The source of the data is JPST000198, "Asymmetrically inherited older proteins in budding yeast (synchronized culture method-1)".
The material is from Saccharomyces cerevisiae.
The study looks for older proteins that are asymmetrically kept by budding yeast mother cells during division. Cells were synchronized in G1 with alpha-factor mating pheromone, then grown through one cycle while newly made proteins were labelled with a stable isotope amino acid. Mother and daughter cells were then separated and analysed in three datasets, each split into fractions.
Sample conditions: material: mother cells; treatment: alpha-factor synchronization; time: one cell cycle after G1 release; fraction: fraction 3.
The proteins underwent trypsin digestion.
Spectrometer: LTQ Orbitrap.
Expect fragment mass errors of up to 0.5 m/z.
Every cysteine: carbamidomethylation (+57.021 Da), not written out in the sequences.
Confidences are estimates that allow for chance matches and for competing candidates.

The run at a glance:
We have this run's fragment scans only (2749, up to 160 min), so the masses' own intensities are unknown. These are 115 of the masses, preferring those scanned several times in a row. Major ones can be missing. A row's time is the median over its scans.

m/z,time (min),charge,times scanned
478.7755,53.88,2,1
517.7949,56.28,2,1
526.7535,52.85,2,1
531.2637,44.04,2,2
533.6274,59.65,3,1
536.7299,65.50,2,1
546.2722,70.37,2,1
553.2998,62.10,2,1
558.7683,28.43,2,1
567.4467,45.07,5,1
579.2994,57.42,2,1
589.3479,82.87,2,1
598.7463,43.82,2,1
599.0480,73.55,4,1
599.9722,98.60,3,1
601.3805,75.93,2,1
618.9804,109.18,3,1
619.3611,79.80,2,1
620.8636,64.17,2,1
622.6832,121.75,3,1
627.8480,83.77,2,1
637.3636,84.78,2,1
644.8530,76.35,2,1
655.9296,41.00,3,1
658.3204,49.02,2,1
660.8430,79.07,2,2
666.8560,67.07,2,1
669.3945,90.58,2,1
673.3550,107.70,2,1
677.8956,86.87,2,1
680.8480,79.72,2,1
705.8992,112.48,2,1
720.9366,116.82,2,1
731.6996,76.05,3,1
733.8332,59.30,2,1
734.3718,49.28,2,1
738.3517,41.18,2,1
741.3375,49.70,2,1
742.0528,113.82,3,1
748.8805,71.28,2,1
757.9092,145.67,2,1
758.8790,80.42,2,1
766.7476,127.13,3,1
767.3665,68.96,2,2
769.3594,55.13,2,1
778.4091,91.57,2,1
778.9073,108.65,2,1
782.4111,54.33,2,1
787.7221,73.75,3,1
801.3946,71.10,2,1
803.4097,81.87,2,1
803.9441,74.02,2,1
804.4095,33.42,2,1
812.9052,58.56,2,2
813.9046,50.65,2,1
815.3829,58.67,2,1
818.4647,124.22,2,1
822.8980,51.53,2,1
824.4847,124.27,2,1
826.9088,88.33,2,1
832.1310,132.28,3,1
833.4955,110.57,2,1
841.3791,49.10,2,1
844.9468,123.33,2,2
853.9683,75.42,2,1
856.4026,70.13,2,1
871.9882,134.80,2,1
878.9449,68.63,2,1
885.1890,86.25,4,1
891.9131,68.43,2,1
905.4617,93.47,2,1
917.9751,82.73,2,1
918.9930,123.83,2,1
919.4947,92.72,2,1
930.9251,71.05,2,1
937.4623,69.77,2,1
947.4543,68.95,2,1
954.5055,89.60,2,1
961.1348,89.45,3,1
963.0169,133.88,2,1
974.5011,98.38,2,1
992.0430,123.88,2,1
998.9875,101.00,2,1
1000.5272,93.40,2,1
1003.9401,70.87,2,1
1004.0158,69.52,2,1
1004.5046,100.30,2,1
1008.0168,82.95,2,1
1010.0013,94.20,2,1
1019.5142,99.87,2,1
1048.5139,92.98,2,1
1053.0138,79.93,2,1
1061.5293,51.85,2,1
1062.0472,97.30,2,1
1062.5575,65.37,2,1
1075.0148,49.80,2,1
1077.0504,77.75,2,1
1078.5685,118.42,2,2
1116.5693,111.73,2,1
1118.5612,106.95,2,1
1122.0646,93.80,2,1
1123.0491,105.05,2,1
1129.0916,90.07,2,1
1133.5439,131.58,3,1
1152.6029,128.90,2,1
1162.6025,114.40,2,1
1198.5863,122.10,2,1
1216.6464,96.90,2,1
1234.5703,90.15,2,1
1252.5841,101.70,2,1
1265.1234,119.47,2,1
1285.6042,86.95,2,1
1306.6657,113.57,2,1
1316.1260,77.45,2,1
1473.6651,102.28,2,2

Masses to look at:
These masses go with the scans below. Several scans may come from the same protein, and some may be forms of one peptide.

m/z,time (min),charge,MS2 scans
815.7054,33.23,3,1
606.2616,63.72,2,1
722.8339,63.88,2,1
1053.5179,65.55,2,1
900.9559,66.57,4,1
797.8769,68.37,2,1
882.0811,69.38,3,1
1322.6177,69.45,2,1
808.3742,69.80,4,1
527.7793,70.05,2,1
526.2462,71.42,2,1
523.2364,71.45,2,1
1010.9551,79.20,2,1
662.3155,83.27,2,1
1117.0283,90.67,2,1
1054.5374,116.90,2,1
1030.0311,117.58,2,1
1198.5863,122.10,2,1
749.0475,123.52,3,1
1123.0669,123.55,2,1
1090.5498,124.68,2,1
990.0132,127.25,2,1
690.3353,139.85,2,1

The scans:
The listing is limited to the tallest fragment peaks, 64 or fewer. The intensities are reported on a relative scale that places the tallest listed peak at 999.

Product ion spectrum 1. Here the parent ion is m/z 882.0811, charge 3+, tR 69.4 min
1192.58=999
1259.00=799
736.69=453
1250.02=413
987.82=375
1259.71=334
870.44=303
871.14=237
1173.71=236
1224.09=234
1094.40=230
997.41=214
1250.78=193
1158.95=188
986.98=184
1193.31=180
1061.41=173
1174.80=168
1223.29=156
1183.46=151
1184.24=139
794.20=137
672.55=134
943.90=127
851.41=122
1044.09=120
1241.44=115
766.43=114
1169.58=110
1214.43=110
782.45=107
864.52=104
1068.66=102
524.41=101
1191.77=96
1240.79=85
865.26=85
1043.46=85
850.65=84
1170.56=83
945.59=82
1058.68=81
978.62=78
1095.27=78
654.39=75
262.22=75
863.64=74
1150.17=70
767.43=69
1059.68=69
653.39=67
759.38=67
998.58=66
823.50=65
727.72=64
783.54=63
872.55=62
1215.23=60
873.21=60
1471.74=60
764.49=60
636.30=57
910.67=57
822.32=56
Fragment annotation:
y(2) +DK: 262.22
y(4) +FD: 524.41
y(5) +E: 653.39
y(6) +E: 782.45
y(7) +K: 910.67
y(8) +S: 997.41
y(9) +A: 1068.66
y(10) +T: 1169.58
y(13) +SNT: 1471.74
y(13)(2+): 736.69
y(14)(2+) +D: 794.20
y(15)(2+) +L: 850.65
y(16)(2+) +W: 943.90
y(17)(2+) +S: 986.98
y(18)(2+) +I: 1043.46
y(19)(2+) +T: 1094.40
y(20)(2+) +E: 1158.95
y(21)(2+) +E: 1223.29
y(22)(2+) +A: 1259.00
b(6): 672.55
b(7) +S: 759.38
b(8) +W: 945.59
b(9) +L: 1058.68
b(10) +D: 1173.71
b(19)(2+): 1061.41
b(22)(2+) +FDD: 1250.02
y(6)-H2O: 764.49
b(6)-H2O: 654.39
b(22)-H2O(2+): 1240.79
y(6) iso1: 783.54
y(8) iso1: 998.58
b(9) iso1: 1059.68
y(10) iso1: 1170.56
b(10) iso1: 1174.80
Possible identities: {"KAEETISWLDSNTTASKEEFDDK": 0.99}

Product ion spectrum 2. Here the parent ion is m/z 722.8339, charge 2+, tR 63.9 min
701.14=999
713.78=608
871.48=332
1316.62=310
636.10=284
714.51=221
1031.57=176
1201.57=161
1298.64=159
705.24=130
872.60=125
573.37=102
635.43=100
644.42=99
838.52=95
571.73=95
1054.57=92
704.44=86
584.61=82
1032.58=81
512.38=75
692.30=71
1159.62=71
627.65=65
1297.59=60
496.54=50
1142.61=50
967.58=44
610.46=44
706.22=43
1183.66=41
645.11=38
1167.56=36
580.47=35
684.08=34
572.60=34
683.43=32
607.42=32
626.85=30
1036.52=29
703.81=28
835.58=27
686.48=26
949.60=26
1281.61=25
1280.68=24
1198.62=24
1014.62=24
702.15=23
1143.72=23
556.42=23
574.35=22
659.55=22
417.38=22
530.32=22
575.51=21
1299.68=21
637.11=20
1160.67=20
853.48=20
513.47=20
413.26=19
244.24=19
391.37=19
Fragment annotation:
y(5): 610.46
y(7) +DL: 838.52
y(8) +E: 967.58
y(9) +S: 1054.57
y(10) +F: 1201.57
y(11) +D: 1316.62
b(5): 607.42
b(7) +DL: 835.58
b(11): 1298.64
b(6)-H2O: 704.44
b(6)-NH3: 705.24
b(11)-H2O: 1280.68
b(11)-NH3: 1281.61
precursor-H2O(2+): 713.78
b(6)-NH3 iso1: 706.22
Possible identities: {"KDFSEDLNSFDK": 0.99}

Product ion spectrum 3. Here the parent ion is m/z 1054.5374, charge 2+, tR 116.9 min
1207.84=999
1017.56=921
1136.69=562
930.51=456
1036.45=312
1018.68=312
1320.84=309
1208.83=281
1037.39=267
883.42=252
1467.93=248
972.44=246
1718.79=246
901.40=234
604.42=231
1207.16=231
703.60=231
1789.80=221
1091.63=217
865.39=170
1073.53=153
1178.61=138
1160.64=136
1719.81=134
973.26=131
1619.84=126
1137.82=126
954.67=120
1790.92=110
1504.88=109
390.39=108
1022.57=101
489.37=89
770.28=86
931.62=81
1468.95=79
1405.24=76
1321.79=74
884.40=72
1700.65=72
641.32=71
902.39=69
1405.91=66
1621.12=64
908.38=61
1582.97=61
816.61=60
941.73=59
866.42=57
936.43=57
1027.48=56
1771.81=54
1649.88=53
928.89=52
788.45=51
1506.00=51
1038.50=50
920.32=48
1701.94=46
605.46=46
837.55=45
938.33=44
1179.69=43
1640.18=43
Fragment annotation:
y(7): 703.60
y(12): 1207.84
y(12)(2+): 604.42
y(16): 1619.84
b(4): 489.37
b(8): 901.40
b(13): 1405.91
b(8)-H2O: 883.42
b(8) iso1: 902.39
y(12) iso1: 1208.83
Possible identities: {"VNFKNGLQSSDQSGVSKANK": 0.55, "none of these": 0.45}

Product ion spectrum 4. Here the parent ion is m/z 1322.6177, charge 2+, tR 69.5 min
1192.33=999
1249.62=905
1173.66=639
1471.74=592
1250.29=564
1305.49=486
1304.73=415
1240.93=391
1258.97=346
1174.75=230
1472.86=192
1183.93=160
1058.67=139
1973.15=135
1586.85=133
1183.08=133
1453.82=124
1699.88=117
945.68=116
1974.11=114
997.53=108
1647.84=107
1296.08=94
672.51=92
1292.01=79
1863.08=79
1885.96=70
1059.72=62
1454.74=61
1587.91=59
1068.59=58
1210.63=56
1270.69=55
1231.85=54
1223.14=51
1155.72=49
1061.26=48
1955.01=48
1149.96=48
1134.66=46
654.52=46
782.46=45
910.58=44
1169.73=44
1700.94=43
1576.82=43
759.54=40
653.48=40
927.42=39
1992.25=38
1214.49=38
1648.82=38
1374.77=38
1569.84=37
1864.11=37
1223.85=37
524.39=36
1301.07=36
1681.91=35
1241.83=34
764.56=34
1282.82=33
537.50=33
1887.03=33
Same neutral mass as scan 1, at another charge and at about the same time. Shared peaks include scan 1's y(6), y(7), y(8), y(9), y(10), y(13), y(21)(2+) and y(22)(2+).
Fragment annotation:
y(4): 524.39
y(5) +E: 653.48
y(6) +E: 782.46
y(7) +K: 910.58
y(8) +S: 997.53
y(9) +A: 1068.59
y(10) +T: 1169.73
y(11) +T: 1270.69
y(13) +SN: 1471.74
y(14) +D: 1586.85
y(15) +L: 1699.88
y(16) +W: 1885.96
y(17) +S: 1973.15
y(21)(2+): 1223.14
y(22)(2+) +A: 1258.97
b(6): 672.51
b(7) +S: 759.54
b(8) +W: 945.68
b(9) +L: 1058.67
b(10) +D: 1173.66
b(12) +SN: 1374.77
b(14) +TT: 1576.82
b(15) +A: 1647.84
b(17) +SK: 1863.08
b(20)(2+) +EEF: 1134.66
b(21)(2+) +D: 1192.33
y(6)-H2O: 764.56
y(13)-H2O: 1453.82
y(14)-NH3: 1569.84
y(15)-H2O: 1681.91
y(17)-H2O: 1955.01
b(6)-H2O: 654.52
b(8)-H2O: 927.42
b(10)-H2O: 1155.72
b(22)(2+) or y(22)-H2O(2+): 1249.62
b(9) iso1: 1059.72
b(10) iso1: 1174.75
y(13) iso1: 1472.86
y(14) iso1: 1587.91
b(15) iso1: 1648.82
y(15) iso1: 1700.94
b(17) iso1: 1864.11
y(16) iso1: 1887.03
y(17) iso1: 1974.11
Possible identities: {"KAEETISWLDSNTTASKEEFDDK": 0.99}

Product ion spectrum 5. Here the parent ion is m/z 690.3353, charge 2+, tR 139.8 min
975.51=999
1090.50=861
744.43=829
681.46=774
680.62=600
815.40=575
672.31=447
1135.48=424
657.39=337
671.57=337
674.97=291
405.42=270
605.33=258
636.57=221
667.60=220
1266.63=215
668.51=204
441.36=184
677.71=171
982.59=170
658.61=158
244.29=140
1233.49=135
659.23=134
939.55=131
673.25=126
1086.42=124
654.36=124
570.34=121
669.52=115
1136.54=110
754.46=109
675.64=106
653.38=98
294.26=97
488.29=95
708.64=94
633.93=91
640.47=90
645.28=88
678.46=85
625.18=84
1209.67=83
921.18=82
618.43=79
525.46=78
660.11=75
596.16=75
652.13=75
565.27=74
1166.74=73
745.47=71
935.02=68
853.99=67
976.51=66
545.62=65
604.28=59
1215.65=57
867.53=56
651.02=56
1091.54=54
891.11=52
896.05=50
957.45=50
Fragment annotation: nothing assigned
Possible identities: not identified

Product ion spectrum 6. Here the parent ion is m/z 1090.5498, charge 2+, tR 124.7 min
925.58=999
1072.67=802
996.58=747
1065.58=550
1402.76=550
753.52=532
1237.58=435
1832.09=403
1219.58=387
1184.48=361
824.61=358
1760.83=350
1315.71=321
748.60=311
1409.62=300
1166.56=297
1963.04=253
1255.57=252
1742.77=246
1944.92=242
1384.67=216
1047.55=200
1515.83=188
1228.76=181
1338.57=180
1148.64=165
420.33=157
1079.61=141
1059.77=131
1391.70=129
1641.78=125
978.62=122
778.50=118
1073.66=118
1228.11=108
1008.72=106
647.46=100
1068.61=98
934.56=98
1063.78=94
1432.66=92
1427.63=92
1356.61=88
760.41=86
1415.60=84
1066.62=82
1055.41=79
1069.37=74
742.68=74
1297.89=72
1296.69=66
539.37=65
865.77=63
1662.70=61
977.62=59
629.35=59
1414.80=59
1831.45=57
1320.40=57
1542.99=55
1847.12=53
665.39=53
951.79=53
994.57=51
Fragment annotation:
y(5): 539.37
y(7) +DV: 753.52
y(8) +A: 824.61
y(9) +T: 925.58
y(10) +A: 996.58
y(12) +MT: 1228.76
y(13) +S: 1315.71
y(14) +S: 1402.76
y(15) +I: 1515.83
b(6): 665.39
b(7) +I: 778.50
b(11): 1184.48
b(12) +A: 1255.57
b(13) +T: 1356.61
b(14) +A: 1427.63
b(16) +DV: 1641.78
y(10)-H2O: 978.62
y(11)-H2O: 1079.61
y(13)-H2O: 1297.89
y(14)-H2O: 1384.67
b(6)-H2O: 647.46
b(7)-H2O: 760.41
b(9)-H2O: 934.56
b(10)-H2O: 1065.58
b(11)-H2O: 1166.56
b(12)-H2O: 1237.58
b(13)-H2O: 1338.57
b(14)-H2O: 1409.62
b(10)-H2O iso1: 1066.62
Possible identities: {"STVETFISSMTATADVLAMAK[Label:13C(6)]": 0.99}

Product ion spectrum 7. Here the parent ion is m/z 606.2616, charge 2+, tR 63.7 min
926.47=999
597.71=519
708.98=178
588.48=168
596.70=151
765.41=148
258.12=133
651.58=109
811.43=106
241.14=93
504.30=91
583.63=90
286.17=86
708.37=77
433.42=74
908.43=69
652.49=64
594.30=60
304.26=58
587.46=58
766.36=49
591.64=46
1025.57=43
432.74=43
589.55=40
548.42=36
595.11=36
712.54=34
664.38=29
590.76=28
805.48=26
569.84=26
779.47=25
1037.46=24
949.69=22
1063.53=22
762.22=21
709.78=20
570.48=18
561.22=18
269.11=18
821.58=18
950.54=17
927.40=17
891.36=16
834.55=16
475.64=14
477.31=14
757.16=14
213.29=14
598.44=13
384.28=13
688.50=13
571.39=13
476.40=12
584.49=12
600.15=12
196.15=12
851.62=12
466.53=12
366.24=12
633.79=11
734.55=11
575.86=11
Fragment annotation:
y(2) +ER: 304.26
y(3) +E: 433.42
y(4) +A: 504.30
y(5) +F: 651.58
y(6) +C: 811.43
y(7) +D: 926.47
y(8) +V: 1025.57
b(2) +WV: 286.17
b(5) +DCF: 708.37
b(6) +A: 779.47
b(8) +EE: 1037.46
a(2): 258.12
precursor-H2O(2+): 597.71
y(7) iso1: 927.40
Possible identities: {"WVDCFAEER": 0.99}

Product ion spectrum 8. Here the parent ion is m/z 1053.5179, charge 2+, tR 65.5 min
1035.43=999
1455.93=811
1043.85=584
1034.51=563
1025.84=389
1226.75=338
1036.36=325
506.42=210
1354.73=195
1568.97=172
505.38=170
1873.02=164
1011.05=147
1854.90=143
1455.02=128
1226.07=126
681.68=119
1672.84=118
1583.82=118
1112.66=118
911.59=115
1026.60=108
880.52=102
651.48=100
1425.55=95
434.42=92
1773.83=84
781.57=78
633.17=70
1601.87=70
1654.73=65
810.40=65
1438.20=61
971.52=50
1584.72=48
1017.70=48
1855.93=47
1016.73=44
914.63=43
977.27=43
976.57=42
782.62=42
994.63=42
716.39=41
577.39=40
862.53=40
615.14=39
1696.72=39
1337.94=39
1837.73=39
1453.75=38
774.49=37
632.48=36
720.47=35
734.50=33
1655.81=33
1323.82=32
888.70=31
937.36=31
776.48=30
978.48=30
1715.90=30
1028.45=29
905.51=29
Fragment annotation:
y(7): 681.68
y(8) +E: 810.40
y(9) +T: 911.59
y(10) +N: 1025.84
y(11) +S: 1112.66
y(12) +N: 1226.75
y(13) +Q: 1354.73
y(14) +T: 1455.93
y(15) +I: 1568.97
y(18)(2+) +TSA: 914.63
b(6): 651.48
b(8) +TQ: 880.52
b(9) +N: 994.63
b(13): 1425.55
b(7)-H2O: 734.50
b(8)-H2O: 862.53
b(9)-H2O: 976.57
Possible identities: {"YDTSAITQNSNTEGLATVSK[Label:13C(6)]": 0.99}

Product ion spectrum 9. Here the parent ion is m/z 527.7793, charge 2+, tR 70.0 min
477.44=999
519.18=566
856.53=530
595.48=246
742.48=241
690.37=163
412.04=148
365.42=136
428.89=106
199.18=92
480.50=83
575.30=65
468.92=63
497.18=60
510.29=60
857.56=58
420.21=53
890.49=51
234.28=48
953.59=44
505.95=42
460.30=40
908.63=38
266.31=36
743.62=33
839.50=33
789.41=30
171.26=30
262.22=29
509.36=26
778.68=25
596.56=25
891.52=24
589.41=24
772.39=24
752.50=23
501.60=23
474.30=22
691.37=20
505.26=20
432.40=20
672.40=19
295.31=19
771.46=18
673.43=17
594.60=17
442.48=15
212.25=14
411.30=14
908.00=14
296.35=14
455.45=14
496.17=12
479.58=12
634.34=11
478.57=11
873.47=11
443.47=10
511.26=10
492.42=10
Fragment annotation:
y(2) +LK[Label:13C(6)]: 266.31
y(3) +V: 365.42
y(4) +D: 480.50
y(5) +D: 595.48
y(6) +F: 742.48
y(7) +N: 856.53
y(7)(2+): 428.89
y(8) +P: 953.59
y(8)(2+): 477.44
b(2) +TP: 199.18
b(4) +NF: 460.30
b(5) +D: 575.30
b(6) +D: 690.37
b(7) +V: 789.41
y(7)-NH3: 839.50
b(7)-NH3: 772.39
a(2): 171.26
precursor-H2O(2+): 519.18
y(5) iso1: 596.56
b(6) iso1: 691.37
y(6) iso1: 743.62
y(7) iso1: 857.56
Possible identities: {"TPNFDDVLK[Label:13C(6)]": 0.99}

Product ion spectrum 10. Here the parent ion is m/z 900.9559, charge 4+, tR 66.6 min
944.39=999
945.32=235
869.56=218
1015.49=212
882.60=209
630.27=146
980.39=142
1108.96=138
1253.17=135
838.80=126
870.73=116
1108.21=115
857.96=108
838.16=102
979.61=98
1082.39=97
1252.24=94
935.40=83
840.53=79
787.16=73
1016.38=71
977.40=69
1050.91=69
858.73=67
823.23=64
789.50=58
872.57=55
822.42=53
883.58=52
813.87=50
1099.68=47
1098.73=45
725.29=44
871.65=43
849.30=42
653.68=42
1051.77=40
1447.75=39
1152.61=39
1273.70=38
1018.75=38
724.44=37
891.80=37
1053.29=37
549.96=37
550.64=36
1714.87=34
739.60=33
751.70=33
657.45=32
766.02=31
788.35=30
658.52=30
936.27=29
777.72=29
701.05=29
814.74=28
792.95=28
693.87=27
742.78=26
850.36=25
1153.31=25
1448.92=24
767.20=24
Fragment annotation:
y(9): 869.56
y(11) +TK: 1098.73
y(11)(2+): 549.96
y(14) +PHD: 1447.75
y(14)(2+): 724.44
y(16)(2+) +VK: 838.16
y(18)(2+) +PD: 944.39
y(22)(2+): 1108.21
b(11): 1273.70
b(12)(2+) +I: 693.87
b(15)(2+) +DAA: 822.42
b(16) +A: 1714.87
b(16)(2+): 857.96
b(23)(2+): 1252.24
y(18)-H2O(2+) or y(18)-NH3(2+): 935.40
y(19)(2+) or y(10)-H2O: 979.61
y(20)(2+) or y(29)(3+): 1015.49
y(9) iso1: 870.73
y(14) iso1: 1448.92
Possible identities: {"DELSLDDQDKNIDAAAPDVKPHDTKPIGEAAAIK": 0.90}

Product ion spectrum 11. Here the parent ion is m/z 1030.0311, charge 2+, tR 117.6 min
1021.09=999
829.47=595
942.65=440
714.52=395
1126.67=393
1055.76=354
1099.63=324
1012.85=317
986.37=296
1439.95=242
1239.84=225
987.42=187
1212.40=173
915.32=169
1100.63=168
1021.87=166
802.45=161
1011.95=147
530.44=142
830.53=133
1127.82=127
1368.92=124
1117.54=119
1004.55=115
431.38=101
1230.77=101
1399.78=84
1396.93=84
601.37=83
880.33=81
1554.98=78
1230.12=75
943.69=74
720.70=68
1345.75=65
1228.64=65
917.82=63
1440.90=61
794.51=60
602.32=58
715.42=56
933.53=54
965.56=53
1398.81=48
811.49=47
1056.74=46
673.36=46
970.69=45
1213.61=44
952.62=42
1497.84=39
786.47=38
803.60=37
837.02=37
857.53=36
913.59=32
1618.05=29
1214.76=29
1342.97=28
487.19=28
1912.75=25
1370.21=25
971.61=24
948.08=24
Fragment annotation:
y(3) +FHK: 431.38
y(4) +V: 530.44
y(5) +A: 601.37
y(6) +L: 714.52
y(7) +D: 829.47
y(8) +I: 942.65
y(9) +L: 1055.76
y(10) +A: 1126.67
y(11) +L: 1239.84
y(12) +E: 1368.92
y(13) +A: 1439.95
y(13)(2+): 720.70
y(14) +D: 1554.98
y(17)(2+) +NNF: 965.56
b(8): 933.53
b(9) +A: 1004.55
b(10) +L: 1117.54
b(11) +I: 1230.77
b(12) +D: 1345.75
y(7)-H2O: 811.49
b(4)-H2O: 487.19
b(6)-H2O: 673.36
b(7)-H2O: 802.45
b(10)-H2O: 1099.63
precursor-H2O(2+): 1021.09
y(6) iso1: 715.42
b(7)-H2O iso1: 803.60
y(7) iso1: 830.53
y(8) iso1: 943.69
y(9) iso1: 1056.74
y(10) iso1: 1127.82
Possible identities: {"ENNFDAELALIDLAVFHK": 0.99}

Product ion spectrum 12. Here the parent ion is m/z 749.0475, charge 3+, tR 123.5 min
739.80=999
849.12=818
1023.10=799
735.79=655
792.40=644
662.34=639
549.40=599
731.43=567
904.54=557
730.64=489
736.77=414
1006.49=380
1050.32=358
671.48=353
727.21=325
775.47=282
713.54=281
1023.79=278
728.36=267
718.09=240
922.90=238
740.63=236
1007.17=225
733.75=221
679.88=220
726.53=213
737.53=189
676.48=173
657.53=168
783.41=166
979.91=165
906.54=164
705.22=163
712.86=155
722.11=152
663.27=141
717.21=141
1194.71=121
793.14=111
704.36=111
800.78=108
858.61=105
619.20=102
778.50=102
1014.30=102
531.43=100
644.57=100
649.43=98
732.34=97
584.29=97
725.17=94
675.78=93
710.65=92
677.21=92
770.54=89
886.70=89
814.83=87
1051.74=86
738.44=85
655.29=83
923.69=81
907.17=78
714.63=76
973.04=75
Fragment annotation:
y(5): 549.40
y(6) +I: 662.34
y(7) +I: 775.47
y(8) +E: 904.54
y(9) +F: 1051.74
y(12)(2+) +GHL: 679.88
y(15)(2+) +EVE: 858.61
y(17)(2+) +LE: 979.91
y(18)(2+) +S: 1023.10
b(11): 1194.71
b(12)(2+) +F: 671.48
b(13)(2+) +E: 735.79
b(14)(2+) +I: 792.40
b(15)(2+) +I: 849.12
b(16)(2+) +D: 906.54
b(18)(2+) +EA: 1006.49
b(19)(2+) +S: 1050.32
y(6) iso1: 663.27
Possible identities: {"SLSLEEVEGHLFEIIDEASK": 0.99}

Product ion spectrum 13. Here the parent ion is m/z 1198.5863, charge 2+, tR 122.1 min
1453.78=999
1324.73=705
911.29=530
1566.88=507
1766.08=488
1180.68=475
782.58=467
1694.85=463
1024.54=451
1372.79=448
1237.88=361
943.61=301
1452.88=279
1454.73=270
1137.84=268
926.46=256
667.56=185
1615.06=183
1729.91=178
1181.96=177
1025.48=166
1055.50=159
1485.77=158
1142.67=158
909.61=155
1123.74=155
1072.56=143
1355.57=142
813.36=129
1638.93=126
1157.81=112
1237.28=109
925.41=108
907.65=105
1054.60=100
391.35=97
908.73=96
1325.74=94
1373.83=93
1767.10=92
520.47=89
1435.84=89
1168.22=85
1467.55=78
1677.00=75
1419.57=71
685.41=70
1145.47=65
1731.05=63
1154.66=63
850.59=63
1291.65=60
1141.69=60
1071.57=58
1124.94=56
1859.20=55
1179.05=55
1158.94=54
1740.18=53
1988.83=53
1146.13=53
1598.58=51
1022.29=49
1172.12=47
Fragment annotation:
y(3) +FPK: 391.35
y(4) +E: 520.47
y(5) +F: 667.56
y(6) +D: 782.58
y(7) +E: 911.29
y(8) +L: 1024.54
y(9) +V: 1123.74
y(10) +N: 1237.88
y(11) +S: 1324.73
y(12) +E: 1453.78
y(13) +I: 1566.88
y(14) +Q: 1694.85
y(15) +A: 1766.08
b(9): 943.61
b(10) +E: 1072.56
b(13) +SNV: 1372.79
b(14) +L: 1485.77
b(15) +E: 1615.06
b(16) +D: 1729.91
y(12)-H2O: 1435.84
y(14)-H2O: 1677.00
b(7)-NH3: 685.41
b(8)-NH3: 813.36
b(9)-H2O: 925.41
b(9)-NH3: 926.46
b(10)-H2O: 1054.60
b(10)-NH3: 1055.50
b(11)-NH3: 1142.67
b(17)-H2O: 1859.20
b(18)-NH3: 1988.83
y(8) iso1: 1025.48
y(11) iso1: 1325.74
b(13) iso1: 1373.83
y(12) iso1: 1454.73
b(16) iso1: 1731.05
y(15) iso1: 1767.10
Possible identities: {"NNTSTLAQIESNVLEDFEFPK": 0.99}

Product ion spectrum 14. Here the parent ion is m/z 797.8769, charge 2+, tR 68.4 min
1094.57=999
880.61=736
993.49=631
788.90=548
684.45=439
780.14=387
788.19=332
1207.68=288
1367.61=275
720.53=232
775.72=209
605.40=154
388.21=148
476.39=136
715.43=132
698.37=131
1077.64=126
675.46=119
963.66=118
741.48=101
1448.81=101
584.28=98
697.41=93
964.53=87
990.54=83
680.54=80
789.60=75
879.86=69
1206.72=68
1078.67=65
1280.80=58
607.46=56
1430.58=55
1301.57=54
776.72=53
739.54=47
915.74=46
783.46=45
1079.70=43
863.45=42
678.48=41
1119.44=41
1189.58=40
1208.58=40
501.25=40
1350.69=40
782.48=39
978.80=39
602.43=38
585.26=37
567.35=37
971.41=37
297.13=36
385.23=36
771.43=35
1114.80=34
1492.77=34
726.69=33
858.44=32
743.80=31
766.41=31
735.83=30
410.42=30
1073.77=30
Fragment annotation:
y(4): 476.39
y(5) +E: 605.40
y(6) +D: 720.53
y(7) +C: 880.61
y(8) +L: 993.49
y(9) +T: 1094.57
y(10) +L: 1207.68
y(11) +C: 1367.61
y(11)(2+): 684.45
y(12)(2+) +N: 741.48
b(3) +LNC: 388.21
b(4) +L: 501.25
b(5) +T: 602.43
b(6) +L: 715.43
b(8) +CD: 990.54
b(9) +E: 1119.44
b(10) +S: 1206.72
b(12) +IE: 1448.81
y(7)-NH3: 863.45
y(9)-NH3: 1077.64
y(11)-NH3: 1350.69
y(11)-H2O(2+): 675.46
b(5)-H2O: 584.28
b(6)-H2O: 697.41
b(6)-NH3: 698.37
b(7)-NH3: 858.44
precursor-H2O(2+): 788.90
y(9)-NH3 iso1: 1078.67
y(10) iso1: 1208.58
Possible identities: {"LNCLTLCDESIEK": 0.99}

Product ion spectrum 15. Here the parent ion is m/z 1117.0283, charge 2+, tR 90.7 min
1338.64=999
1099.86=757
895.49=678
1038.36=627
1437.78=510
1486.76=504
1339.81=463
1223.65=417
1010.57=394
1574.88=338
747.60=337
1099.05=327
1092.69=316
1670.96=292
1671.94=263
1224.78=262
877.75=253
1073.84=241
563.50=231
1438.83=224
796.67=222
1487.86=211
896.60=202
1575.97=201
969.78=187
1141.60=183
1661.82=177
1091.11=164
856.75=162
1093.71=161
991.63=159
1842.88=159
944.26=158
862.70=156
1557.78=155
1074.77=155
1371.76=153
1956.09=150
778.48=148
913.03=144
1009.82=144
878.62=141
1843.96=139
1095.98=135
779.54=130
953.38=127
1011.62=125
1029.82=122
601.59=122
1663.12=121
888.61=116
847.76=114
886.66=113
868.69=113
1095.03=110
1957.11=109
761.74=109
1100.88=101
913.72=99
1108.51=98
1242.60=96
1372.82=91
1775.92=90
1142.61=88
Fragment annotation:
y(5): 563.50
y(7) +AI: 747.60
y(8) +D: 862.70
y(9) +E: 991.63
y(10) +T: 1092.69
y(11) +M: 1223.65
y(12) +D: 1338.64
y(13) +V: 1437.78
y(14) +H: 1574.88
y(15) +S: 1661.82
y(16) +N: 1775.92
y(16)(2+): 888.61
y(18)(2+) +LE: 1009.82
y(19)(2+) +G: 1038.36
y(20)(2+) +A: 1073.84
b(9): 895.49
b(10) +D: 1010.57
b(11) +M: 1141.60
b(12) +T: 1242.60
b(13) +E: 1371.76
b(14) +D: 1486.76
b(15) +A: 1557.78
b(16) +I: 1670.96
b(17)(2+) +T: 886.66
b(18) +A: 1842.88
b(19) +L: 1956.09
b(8)-H2O: 778.48
b(9) iso1: 896.60
b(10) iso1: 1011.62
y(10) iso1: 1093.71
b(11) iso1: 1142.61
y(11) iso1: 1224.78
y(12) iso1: 1339.81
b(13) iso1: 1372.82
y(13) iso1: 1438.83
b(14) iso1: 1487.86
y(14) iso1: 1575.97
b(16) iso1: 1671.94
b(18) iso1: 1843.96
b(19) iso1: 1957.11
Possible identities: {"SAGLENSHVDMTEDAITALMK": 0.99}

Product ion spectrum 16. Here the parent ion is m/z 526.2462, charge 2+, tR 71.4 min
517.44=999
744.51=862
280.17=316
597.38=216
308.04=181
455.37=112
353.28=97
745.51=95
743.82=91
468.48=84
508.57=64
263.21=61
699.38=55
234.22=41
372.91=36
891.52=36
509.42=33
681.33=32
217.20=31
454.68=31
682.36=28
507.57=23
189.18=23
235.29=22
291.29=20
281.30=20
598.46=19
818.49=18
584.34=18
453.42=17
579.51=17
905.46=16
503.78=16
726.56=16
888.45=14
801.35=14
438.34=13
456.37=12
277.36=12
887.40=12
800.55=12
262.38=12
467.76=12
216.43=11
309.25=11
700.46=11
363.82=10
Fragment annotation:
y(3) +LSK[Label:13C(6)]: 353.28
y(4) +D: 468.48
y(5) +E: 597.38
y(6) +F: 744.51
y(6)(2+): 372.91
y(7) +F: 891.52
b(2) +CF: 308.04
b(3) +F: 455.37
b(5) +ED: 699.38
b(5)-H2O: 681.33
a(2): 280.17
precursor-H2O(2+): 517.44
b(3) iso1: 456.37
y(5) iso1: 598.46
b(5) iso1: 700.46
y(6) iso1: 745.51
Possible identities: {"CFFEDLSK[Label:13C(6)]": 0.99}

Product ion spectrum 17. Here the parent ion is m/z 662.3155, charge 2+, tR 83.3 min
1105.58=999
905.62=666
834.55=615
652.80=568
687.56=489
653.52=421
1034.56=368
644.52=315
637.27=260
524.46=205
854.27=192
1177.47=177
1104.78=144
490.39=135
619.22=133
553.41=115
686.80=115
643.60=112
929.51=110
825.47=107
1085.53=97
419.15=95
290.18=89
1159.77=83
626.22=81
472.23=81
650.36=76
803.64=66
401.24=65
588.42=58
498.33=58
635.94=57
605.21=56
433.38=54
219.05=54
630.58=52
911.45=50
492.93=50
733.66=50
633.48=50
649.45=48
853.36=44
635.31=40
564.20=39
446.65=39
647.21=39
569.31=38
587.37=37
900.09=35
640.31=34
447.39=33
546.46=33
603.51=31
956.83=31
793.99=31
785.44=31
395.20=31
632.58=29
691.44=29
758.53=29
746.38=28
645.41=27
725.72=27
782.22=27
Fragment annotation:
y(3) +ELK[Label:13C(6)]: 395.20
y(4) +E: 524.46
y(5) +Y: 687.56
y(6) +F: 834.55
y(7) +A: 905.62
y(8) +E: 1034.56
y(9) +A: 1105.58
y(9)(2+): 553.41
b(2) +SM: 219.05
b(3) +A: 290.18
b(4) +E: 419.15
b(5) +A: 490.39
b(6) +F: 637.27
b(8) +YE: 929.51
b(4)-H2O: 401.24
b(5)-H2O: 472.23
b(8)-H2O: 911.45
b(6)-H2O or y(10)(2+): 619.22
precursor-H2O(2+): 653.52
Possible identities: {"SMAEAFYEELK[Label:13C(6)]": 0.99}

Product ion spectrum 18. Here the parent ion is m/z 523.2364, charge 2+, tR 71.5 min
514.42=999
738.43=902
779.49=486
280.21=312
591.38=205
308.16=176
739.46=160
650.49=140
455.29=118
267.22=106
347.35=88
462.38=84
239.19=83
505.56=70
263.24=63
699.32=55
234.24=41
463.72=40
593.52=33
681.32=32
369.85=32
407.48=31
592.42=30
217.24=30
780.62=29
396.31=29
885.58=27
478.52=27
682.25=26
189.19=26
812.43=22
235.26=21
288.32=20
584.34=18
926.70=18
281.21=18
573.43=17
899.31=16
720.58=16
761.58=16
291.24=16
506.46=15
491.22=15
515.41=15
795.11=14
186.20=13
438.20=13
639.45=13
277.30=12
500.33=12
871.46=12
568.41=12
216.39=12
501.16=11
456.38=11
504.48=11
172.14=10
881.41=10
Relative to scan 16, this peptide measures about 6.02 Da lighter. Recurring here: that scan's b(2), b(3) and b(5). Shifted by that mass, divided by the ion's charge: that scan's y(3) to 347.35, y(4) to 462.38, y(5) to 591.38, y(6) to 738.43, y(6)(2+) to 369.85.
Fragment annotation:
y(2) +SK: 234.24
y(3) +L: 347.35
y(4) +D: 462.38
y(5) +E: 591.38
y(6) +F: 738.43
y(6)(2+): 369.85
y(7) +F: 885.58
b(2) +CF: 308.16
b(3) +F: 455.29
b(5) +ED: 699.32
b(6) +L: 812.43
y(2)-NH3: 217.24
b(5)-H2O: 681.32
a(2): 280.21
precursor-H2O(2+): 514.42
b(3) iso1: 456.38
y(5) iso1: 592.42
y(6) iso1: 739.46
Possible identities: {"CFFEDLSK": 0.99}

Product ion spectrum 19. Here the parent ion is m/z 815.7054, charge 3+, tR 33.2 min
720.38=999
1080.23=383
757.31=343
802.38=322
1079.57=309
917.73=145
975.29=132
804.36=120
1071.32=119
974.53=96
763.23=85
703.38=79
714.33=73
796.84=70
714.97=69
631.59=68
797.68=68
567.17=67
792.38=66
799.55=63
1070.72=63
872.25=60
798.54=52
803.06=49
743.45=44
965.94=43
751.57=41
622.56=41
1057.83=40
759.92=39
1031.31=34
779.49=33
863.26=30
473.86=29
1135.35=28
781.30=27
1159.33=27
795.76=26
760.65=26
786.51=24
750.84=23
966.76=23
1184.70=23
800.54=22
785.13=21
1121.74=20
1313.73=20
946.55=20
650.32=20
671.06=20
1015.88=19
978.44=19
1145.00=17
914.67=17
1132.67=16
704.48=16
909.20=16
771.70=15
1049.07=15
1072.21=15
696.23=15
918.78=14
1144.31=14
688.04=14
Fragment annotation:
y(7): 703.38
y(9) +KD: 946.55
y(14)(2+): 759.92
y(17)(2+) +GEE: 917.73
y(18)(2+) +N: 974.53
y(20)(2+) +PI: 1079.57
y(20)(3+): 720.38
y(21)(3+) +E: 763.23
b(11): 1184.70
b(12) +E: 1313.73
b(21)(2+): 1121.74
y(20)-NH3(2+): 1071.32
b(8)-NH3: 781.30
y(7) iso1: 704.48
Possible identities: {"ASEPINGEEKEEGEKDGNAEQGK": 0.99}

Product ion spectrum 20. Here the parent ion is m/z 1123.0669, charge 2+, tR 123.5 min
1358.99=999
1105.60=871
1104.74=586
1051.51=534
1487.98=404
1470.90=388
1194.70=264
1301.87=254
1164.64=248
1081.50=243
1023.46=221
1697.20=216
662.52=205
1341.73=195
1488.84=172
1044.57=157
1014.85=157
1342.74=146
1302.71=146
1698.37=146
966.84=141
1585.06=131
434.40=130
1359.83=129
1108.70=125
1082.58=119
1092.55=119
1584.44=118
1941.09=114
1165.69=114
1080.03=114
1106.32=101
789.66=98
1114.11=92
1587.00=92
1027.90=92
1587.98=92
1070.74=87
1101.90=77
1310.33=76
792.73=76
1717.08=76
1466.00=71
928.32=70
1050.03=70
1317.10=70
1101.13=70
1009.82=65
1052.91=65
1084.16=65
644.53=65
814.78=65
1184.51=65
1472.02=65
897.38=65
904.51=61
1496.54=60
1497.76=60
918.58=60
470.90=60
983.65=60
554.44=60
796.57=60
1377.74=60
Same neutral mass as scan 12, at another charge and at about the same time. Shared peaks include scan 12's b(11), b(14)(2+), y(6), y(8), y(9) and y(18)(2+).
Fragment annotation:
y(4): 434.40
y(6) +ID: 662.52
y(8) +EI: 904.51
y(9) +F: 1051.51
y(10) +L: 1164.64
y(11) +H: 1301.87
y(12) +G: 1358.99
y(13) +E: 1487.98
y(14) +V: 1587.00
y(18)(2+): 1023.46
y(19)(2+) +L: 1080.03
b(10): 1081.50
b(11) +L: 1194.70
b(12) +F: 1341.73
b(13) +E: 1470.90
b(14)(2+) +I: 792.73
b(15) +I: 1697.20
b(17) +DE: 1941.09
y(6)-H2O: 644.53
y(19)-H2O(2+): 1070.74
precursor-H2O(2+): 1114.11
b(10) iso1: 1082.58
y(10) iso1: 1165.69
y(11) iso1: 1302.71
b(12) iso1: 1342.74
y(12) iso1: 1359.83
b(13) iso1: 1472.02
y(13) iso1: 1488.84
y(14) iso1: 1587.98
b(15) iso1: 1698.37
Possible identities: {"SLSLEEVEGHLFEIIDEASK": 0.99}

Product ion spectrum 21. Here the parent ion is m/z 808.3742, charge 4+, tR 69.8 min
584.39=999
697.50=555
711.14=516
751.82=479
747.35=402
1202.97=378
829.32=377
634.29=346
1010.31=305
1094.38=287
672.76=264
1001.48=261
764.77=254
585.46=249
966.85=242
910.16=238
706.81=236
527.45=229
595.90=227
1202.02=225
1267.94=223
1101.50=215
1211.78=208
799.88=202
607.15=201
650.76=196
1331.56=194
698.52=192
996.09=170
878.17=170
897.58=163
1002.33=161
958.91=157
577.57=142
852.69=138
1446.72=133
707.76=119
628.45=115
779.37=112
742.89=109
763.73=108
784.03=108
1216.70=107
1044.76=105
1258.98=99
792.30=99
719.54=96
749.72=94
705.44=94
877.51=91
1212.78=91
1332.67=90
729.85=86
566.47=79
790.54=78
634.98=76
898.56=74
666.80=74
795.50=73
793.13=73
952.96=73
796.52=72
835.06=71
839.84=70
Fragment annotation:
y(4): 527.45
y(5) +G: 584.39
y(6) +L: 697.50
y(8) +SL: 897.58
y(14)(2+): 764.77
y(15)(2+) +E: 829.32
y(16)(3+) +K: 595.90
y(17)(3+) +D: 634.29
y(18)(3+) +D: 672.76
y(19)(3+) +D: 711.14
y(22)(3+) +QED: 835.06
b(9): 1101.50
b(10) +D: 1216.70
b(11) +D: 1331.56
b(12) +D: 1446.72
b(14)(2+) +KE: 852.69
b(15)(2+) +D: 910.16
b(16)(2+) +I: 966.85
b(17)(2+) +S: 1010.31
b(19)(2+) +PA: 1094.38
b(22)(2+) +FSL: 1267.94
y(5)-H2O: 566.47
y(11)(2+) or b(15)(3+): 607.15
y(9) or y(27)(3+): 1044.76
y(5) iso1: 585.46
y(6) iso1: 698.52
y(8) iso1: 898.56
b(11) iso1: 1332.67
Possible identities: {"VEENEKQEDDDDKEDISPAFSLLGHTNR": 0.99}

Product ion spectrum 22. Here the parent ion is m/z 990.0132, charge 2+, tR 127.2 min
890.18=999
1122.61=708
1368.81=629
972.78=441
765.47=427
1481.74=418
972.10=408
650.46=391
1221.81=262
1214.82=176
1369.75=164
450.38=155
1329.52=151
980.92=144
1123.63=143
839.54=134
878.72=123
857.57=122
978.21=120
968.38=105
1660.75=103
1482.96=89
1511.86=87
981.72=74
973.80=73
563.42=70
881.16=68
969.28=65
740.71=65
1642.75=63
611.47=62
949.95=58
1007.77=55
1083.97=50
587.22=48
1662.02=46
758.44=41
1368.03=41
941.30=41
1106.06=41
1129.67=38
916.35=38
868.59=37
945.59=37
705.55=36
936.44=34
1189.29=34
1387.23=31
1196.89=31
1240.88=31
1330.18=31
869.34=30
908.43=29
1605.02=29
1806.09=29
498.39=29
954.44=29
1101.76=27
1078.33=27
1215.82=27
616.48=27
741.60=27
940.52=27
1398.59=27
Fragment annotation:
y(4): 450.38
y(5) +I: 563.42
y(6) +S: 650.46
y(7) +D: 765.47
y(8) +I: 878.72
y(9) +E: 1007.77
y(10) +D: 1122.61
y(11) +V: 1221.81
y(12) +F: 1368.81
y(13) +I: 1481.74
y(16)(2+) +PSI: 890.18
b(5): 498.39
b(6) +I: 611.47
b(7) +F: 758.44
b(8) +V: 857.57
b(9) +D: 972.78
b(10) +E: 1101.76
b(11) +I: 1214.82
b(12) +D: 1329.52
b(15) +SIM: 1660.75
b(7)-H2O: 740.71
b(8)-H2O: 839.54
b(11)-H2O: 1196.89
b(14)-H2O: 1511.86
precursor-H2O(2+): 980.92
b(9) iso1: 973.80
y(10) iso1: 1123.63
b(11) iso1: 1215.82
y(12) iso1: 1369.75
Possible identities: {"LSPSIIFVDEIDSIMGSR": 0.99}

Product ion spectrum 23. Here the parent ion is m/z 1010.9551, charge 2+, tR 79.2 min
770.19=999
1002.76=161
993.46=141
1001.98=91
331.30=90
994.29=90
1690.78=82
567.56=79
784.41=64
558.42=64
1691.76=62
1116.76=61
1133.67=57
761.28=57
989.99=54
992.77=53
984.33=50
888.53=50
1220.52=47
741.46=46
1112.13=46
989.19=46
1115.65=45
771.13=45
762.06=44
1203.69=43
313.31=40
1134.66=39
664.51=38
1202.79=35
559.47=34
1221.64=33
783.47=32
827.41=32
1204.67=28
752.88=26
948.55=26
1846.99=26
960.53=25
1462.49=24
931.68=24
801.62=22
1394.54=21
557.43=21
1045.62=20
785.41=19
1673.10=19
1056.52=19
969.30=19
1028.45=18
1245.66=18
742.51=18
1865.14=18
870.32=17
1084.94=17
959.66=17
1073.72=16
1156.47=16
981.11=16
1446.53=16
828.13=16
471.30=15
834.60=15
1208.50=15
Fragment annotation:
y(2) +RR: 331.30
y(6): 801.62
y(7) +F: 948.55
y(9) +AN: 1133.67
y(9)(2+): 567.56
y(12)(2+) +YIE: 770.19
y(13)(2+) +D: 827.41
b(7): 888.53
b(10) +ANF: 1220.52
b(14): 1690.78
b(15) +R: 1846.99
y(2)-H2O: 313.31
y(4)-H2O: 557.43
y(6)-H2O: 783.47
y(6)-NH3: 784.41
y(9)-H2O: 1115.65
b(6)-H2O: 741.46
b(9)-NH3: 1056.52
b(10)-NH3: 1203.69
precursor-H2O(2+): 1001.98
b(6)-H2O iso1: 742.51
y(6)-NH3 iso1: 785.41
y(9) iso1: 1134.66
b(10)-NH3 iso1: 1204.67
b(10) iso1: 1221.64
b(14) iso1: 1691.76
Possible identities: {"FGYDYIEANFPEEDRR": 0.99}

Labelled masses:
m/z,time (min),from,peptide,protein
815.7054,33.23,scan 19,ASEPINGEEKEEGEKDGNAEQGK,YCR016W
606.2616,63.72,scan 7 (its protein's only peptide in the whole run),WVDCFAEER,HAT1 (rests on one peptide)
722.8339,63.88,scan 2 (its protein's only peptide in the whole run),KDFSEDLNSFDK,YMR074C (rests on one peptide)
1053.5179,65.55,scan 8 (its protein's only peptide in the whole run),YDTSAITQNSNTEGLATVSK[Label:13C(6)],MYO4 (rests on one peptide)
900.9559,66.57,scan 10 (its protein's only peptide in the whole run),DELSLDDQDKNIDAAAPDVKPHDTKPIGEAAAIK,YLH47 (rests on one peptide)
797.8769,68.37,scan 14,LNCLTLCDESIEK,MAK11
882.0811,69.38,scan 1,KAEETISWLDSNTTASKEEFDDK,SSA1
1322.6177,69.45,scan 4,KAEETISWLDSNTTASKEEFDDK,SSA1
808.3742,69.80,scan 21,VEENEKQEDDDDKEDISPAFSLLGHTNR,MAK11
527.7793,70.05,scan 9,TPNFDDVLK[Label:13C(6)],RIP1
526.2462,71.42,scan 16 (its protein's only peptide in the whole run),CFFEDLSK[Label:13C(6)],EMP24 (rests on one peptide)
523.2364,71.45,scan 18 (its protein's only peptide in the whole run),CFFEDLSK,EMP24 (rests on one peptide)
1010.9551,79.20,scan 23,FGYDYIEANFPEEDRR,RRP12
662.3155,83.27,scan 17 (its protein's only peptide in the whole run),SMAEAFYEELK[Label:13C(6)],POB3 (rests on one peptide)
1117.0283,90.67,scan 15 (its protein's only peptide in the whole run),SAGLENSHVDMTEDAITALMK,PIM1 (rests on one peptide)
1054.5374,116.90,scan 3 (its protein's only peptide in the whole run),VNFKNGLQSSDQSGVSKANK (uncertain),"YKL050C, if the peptide is right (rests on one peptide)"
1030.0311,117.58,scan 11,ENNFDAELALIDLAVFHK,TPA1
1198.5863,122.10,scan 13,NNTSTLAQIESNVLEDFEFPK,TPA1
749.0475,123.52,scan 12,SLSLEEVEGHLFEIIDEASK,FAS1
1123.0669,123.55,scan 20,SLSLEEVEGHLFEIIDEASK,FAS1
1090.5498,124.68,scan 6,STVETFISSMTATADVLAMAK[Label:13C(6)],RIP1
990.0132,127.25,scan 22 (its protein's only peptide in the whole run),LSPSIIFVDEIDSIMGSR,SAP1 (rests on one peptide)
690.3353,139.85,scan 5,not assigned,-

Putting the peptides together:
- Scans 6 and 9: 2 peptides of Cytochrome b-c1 complex subunit Rieske, mitochondrial (RIP1, P08067). These scans cover residues 36-44 and 73-93 of its 215 residues.
- Scans 11 and 13: 2 peptides of Prolyl 3,4-dihydroxylase TPA1 (TPA1, P40032). These scans cover residues 266-286 and 462-479 of its 644 residues.
- Scans 14 and 21: 2 peptides of Protein MAK11 (MAK11, P20484). These scans cover residues 275-302 and 346-358 of its 414 residues.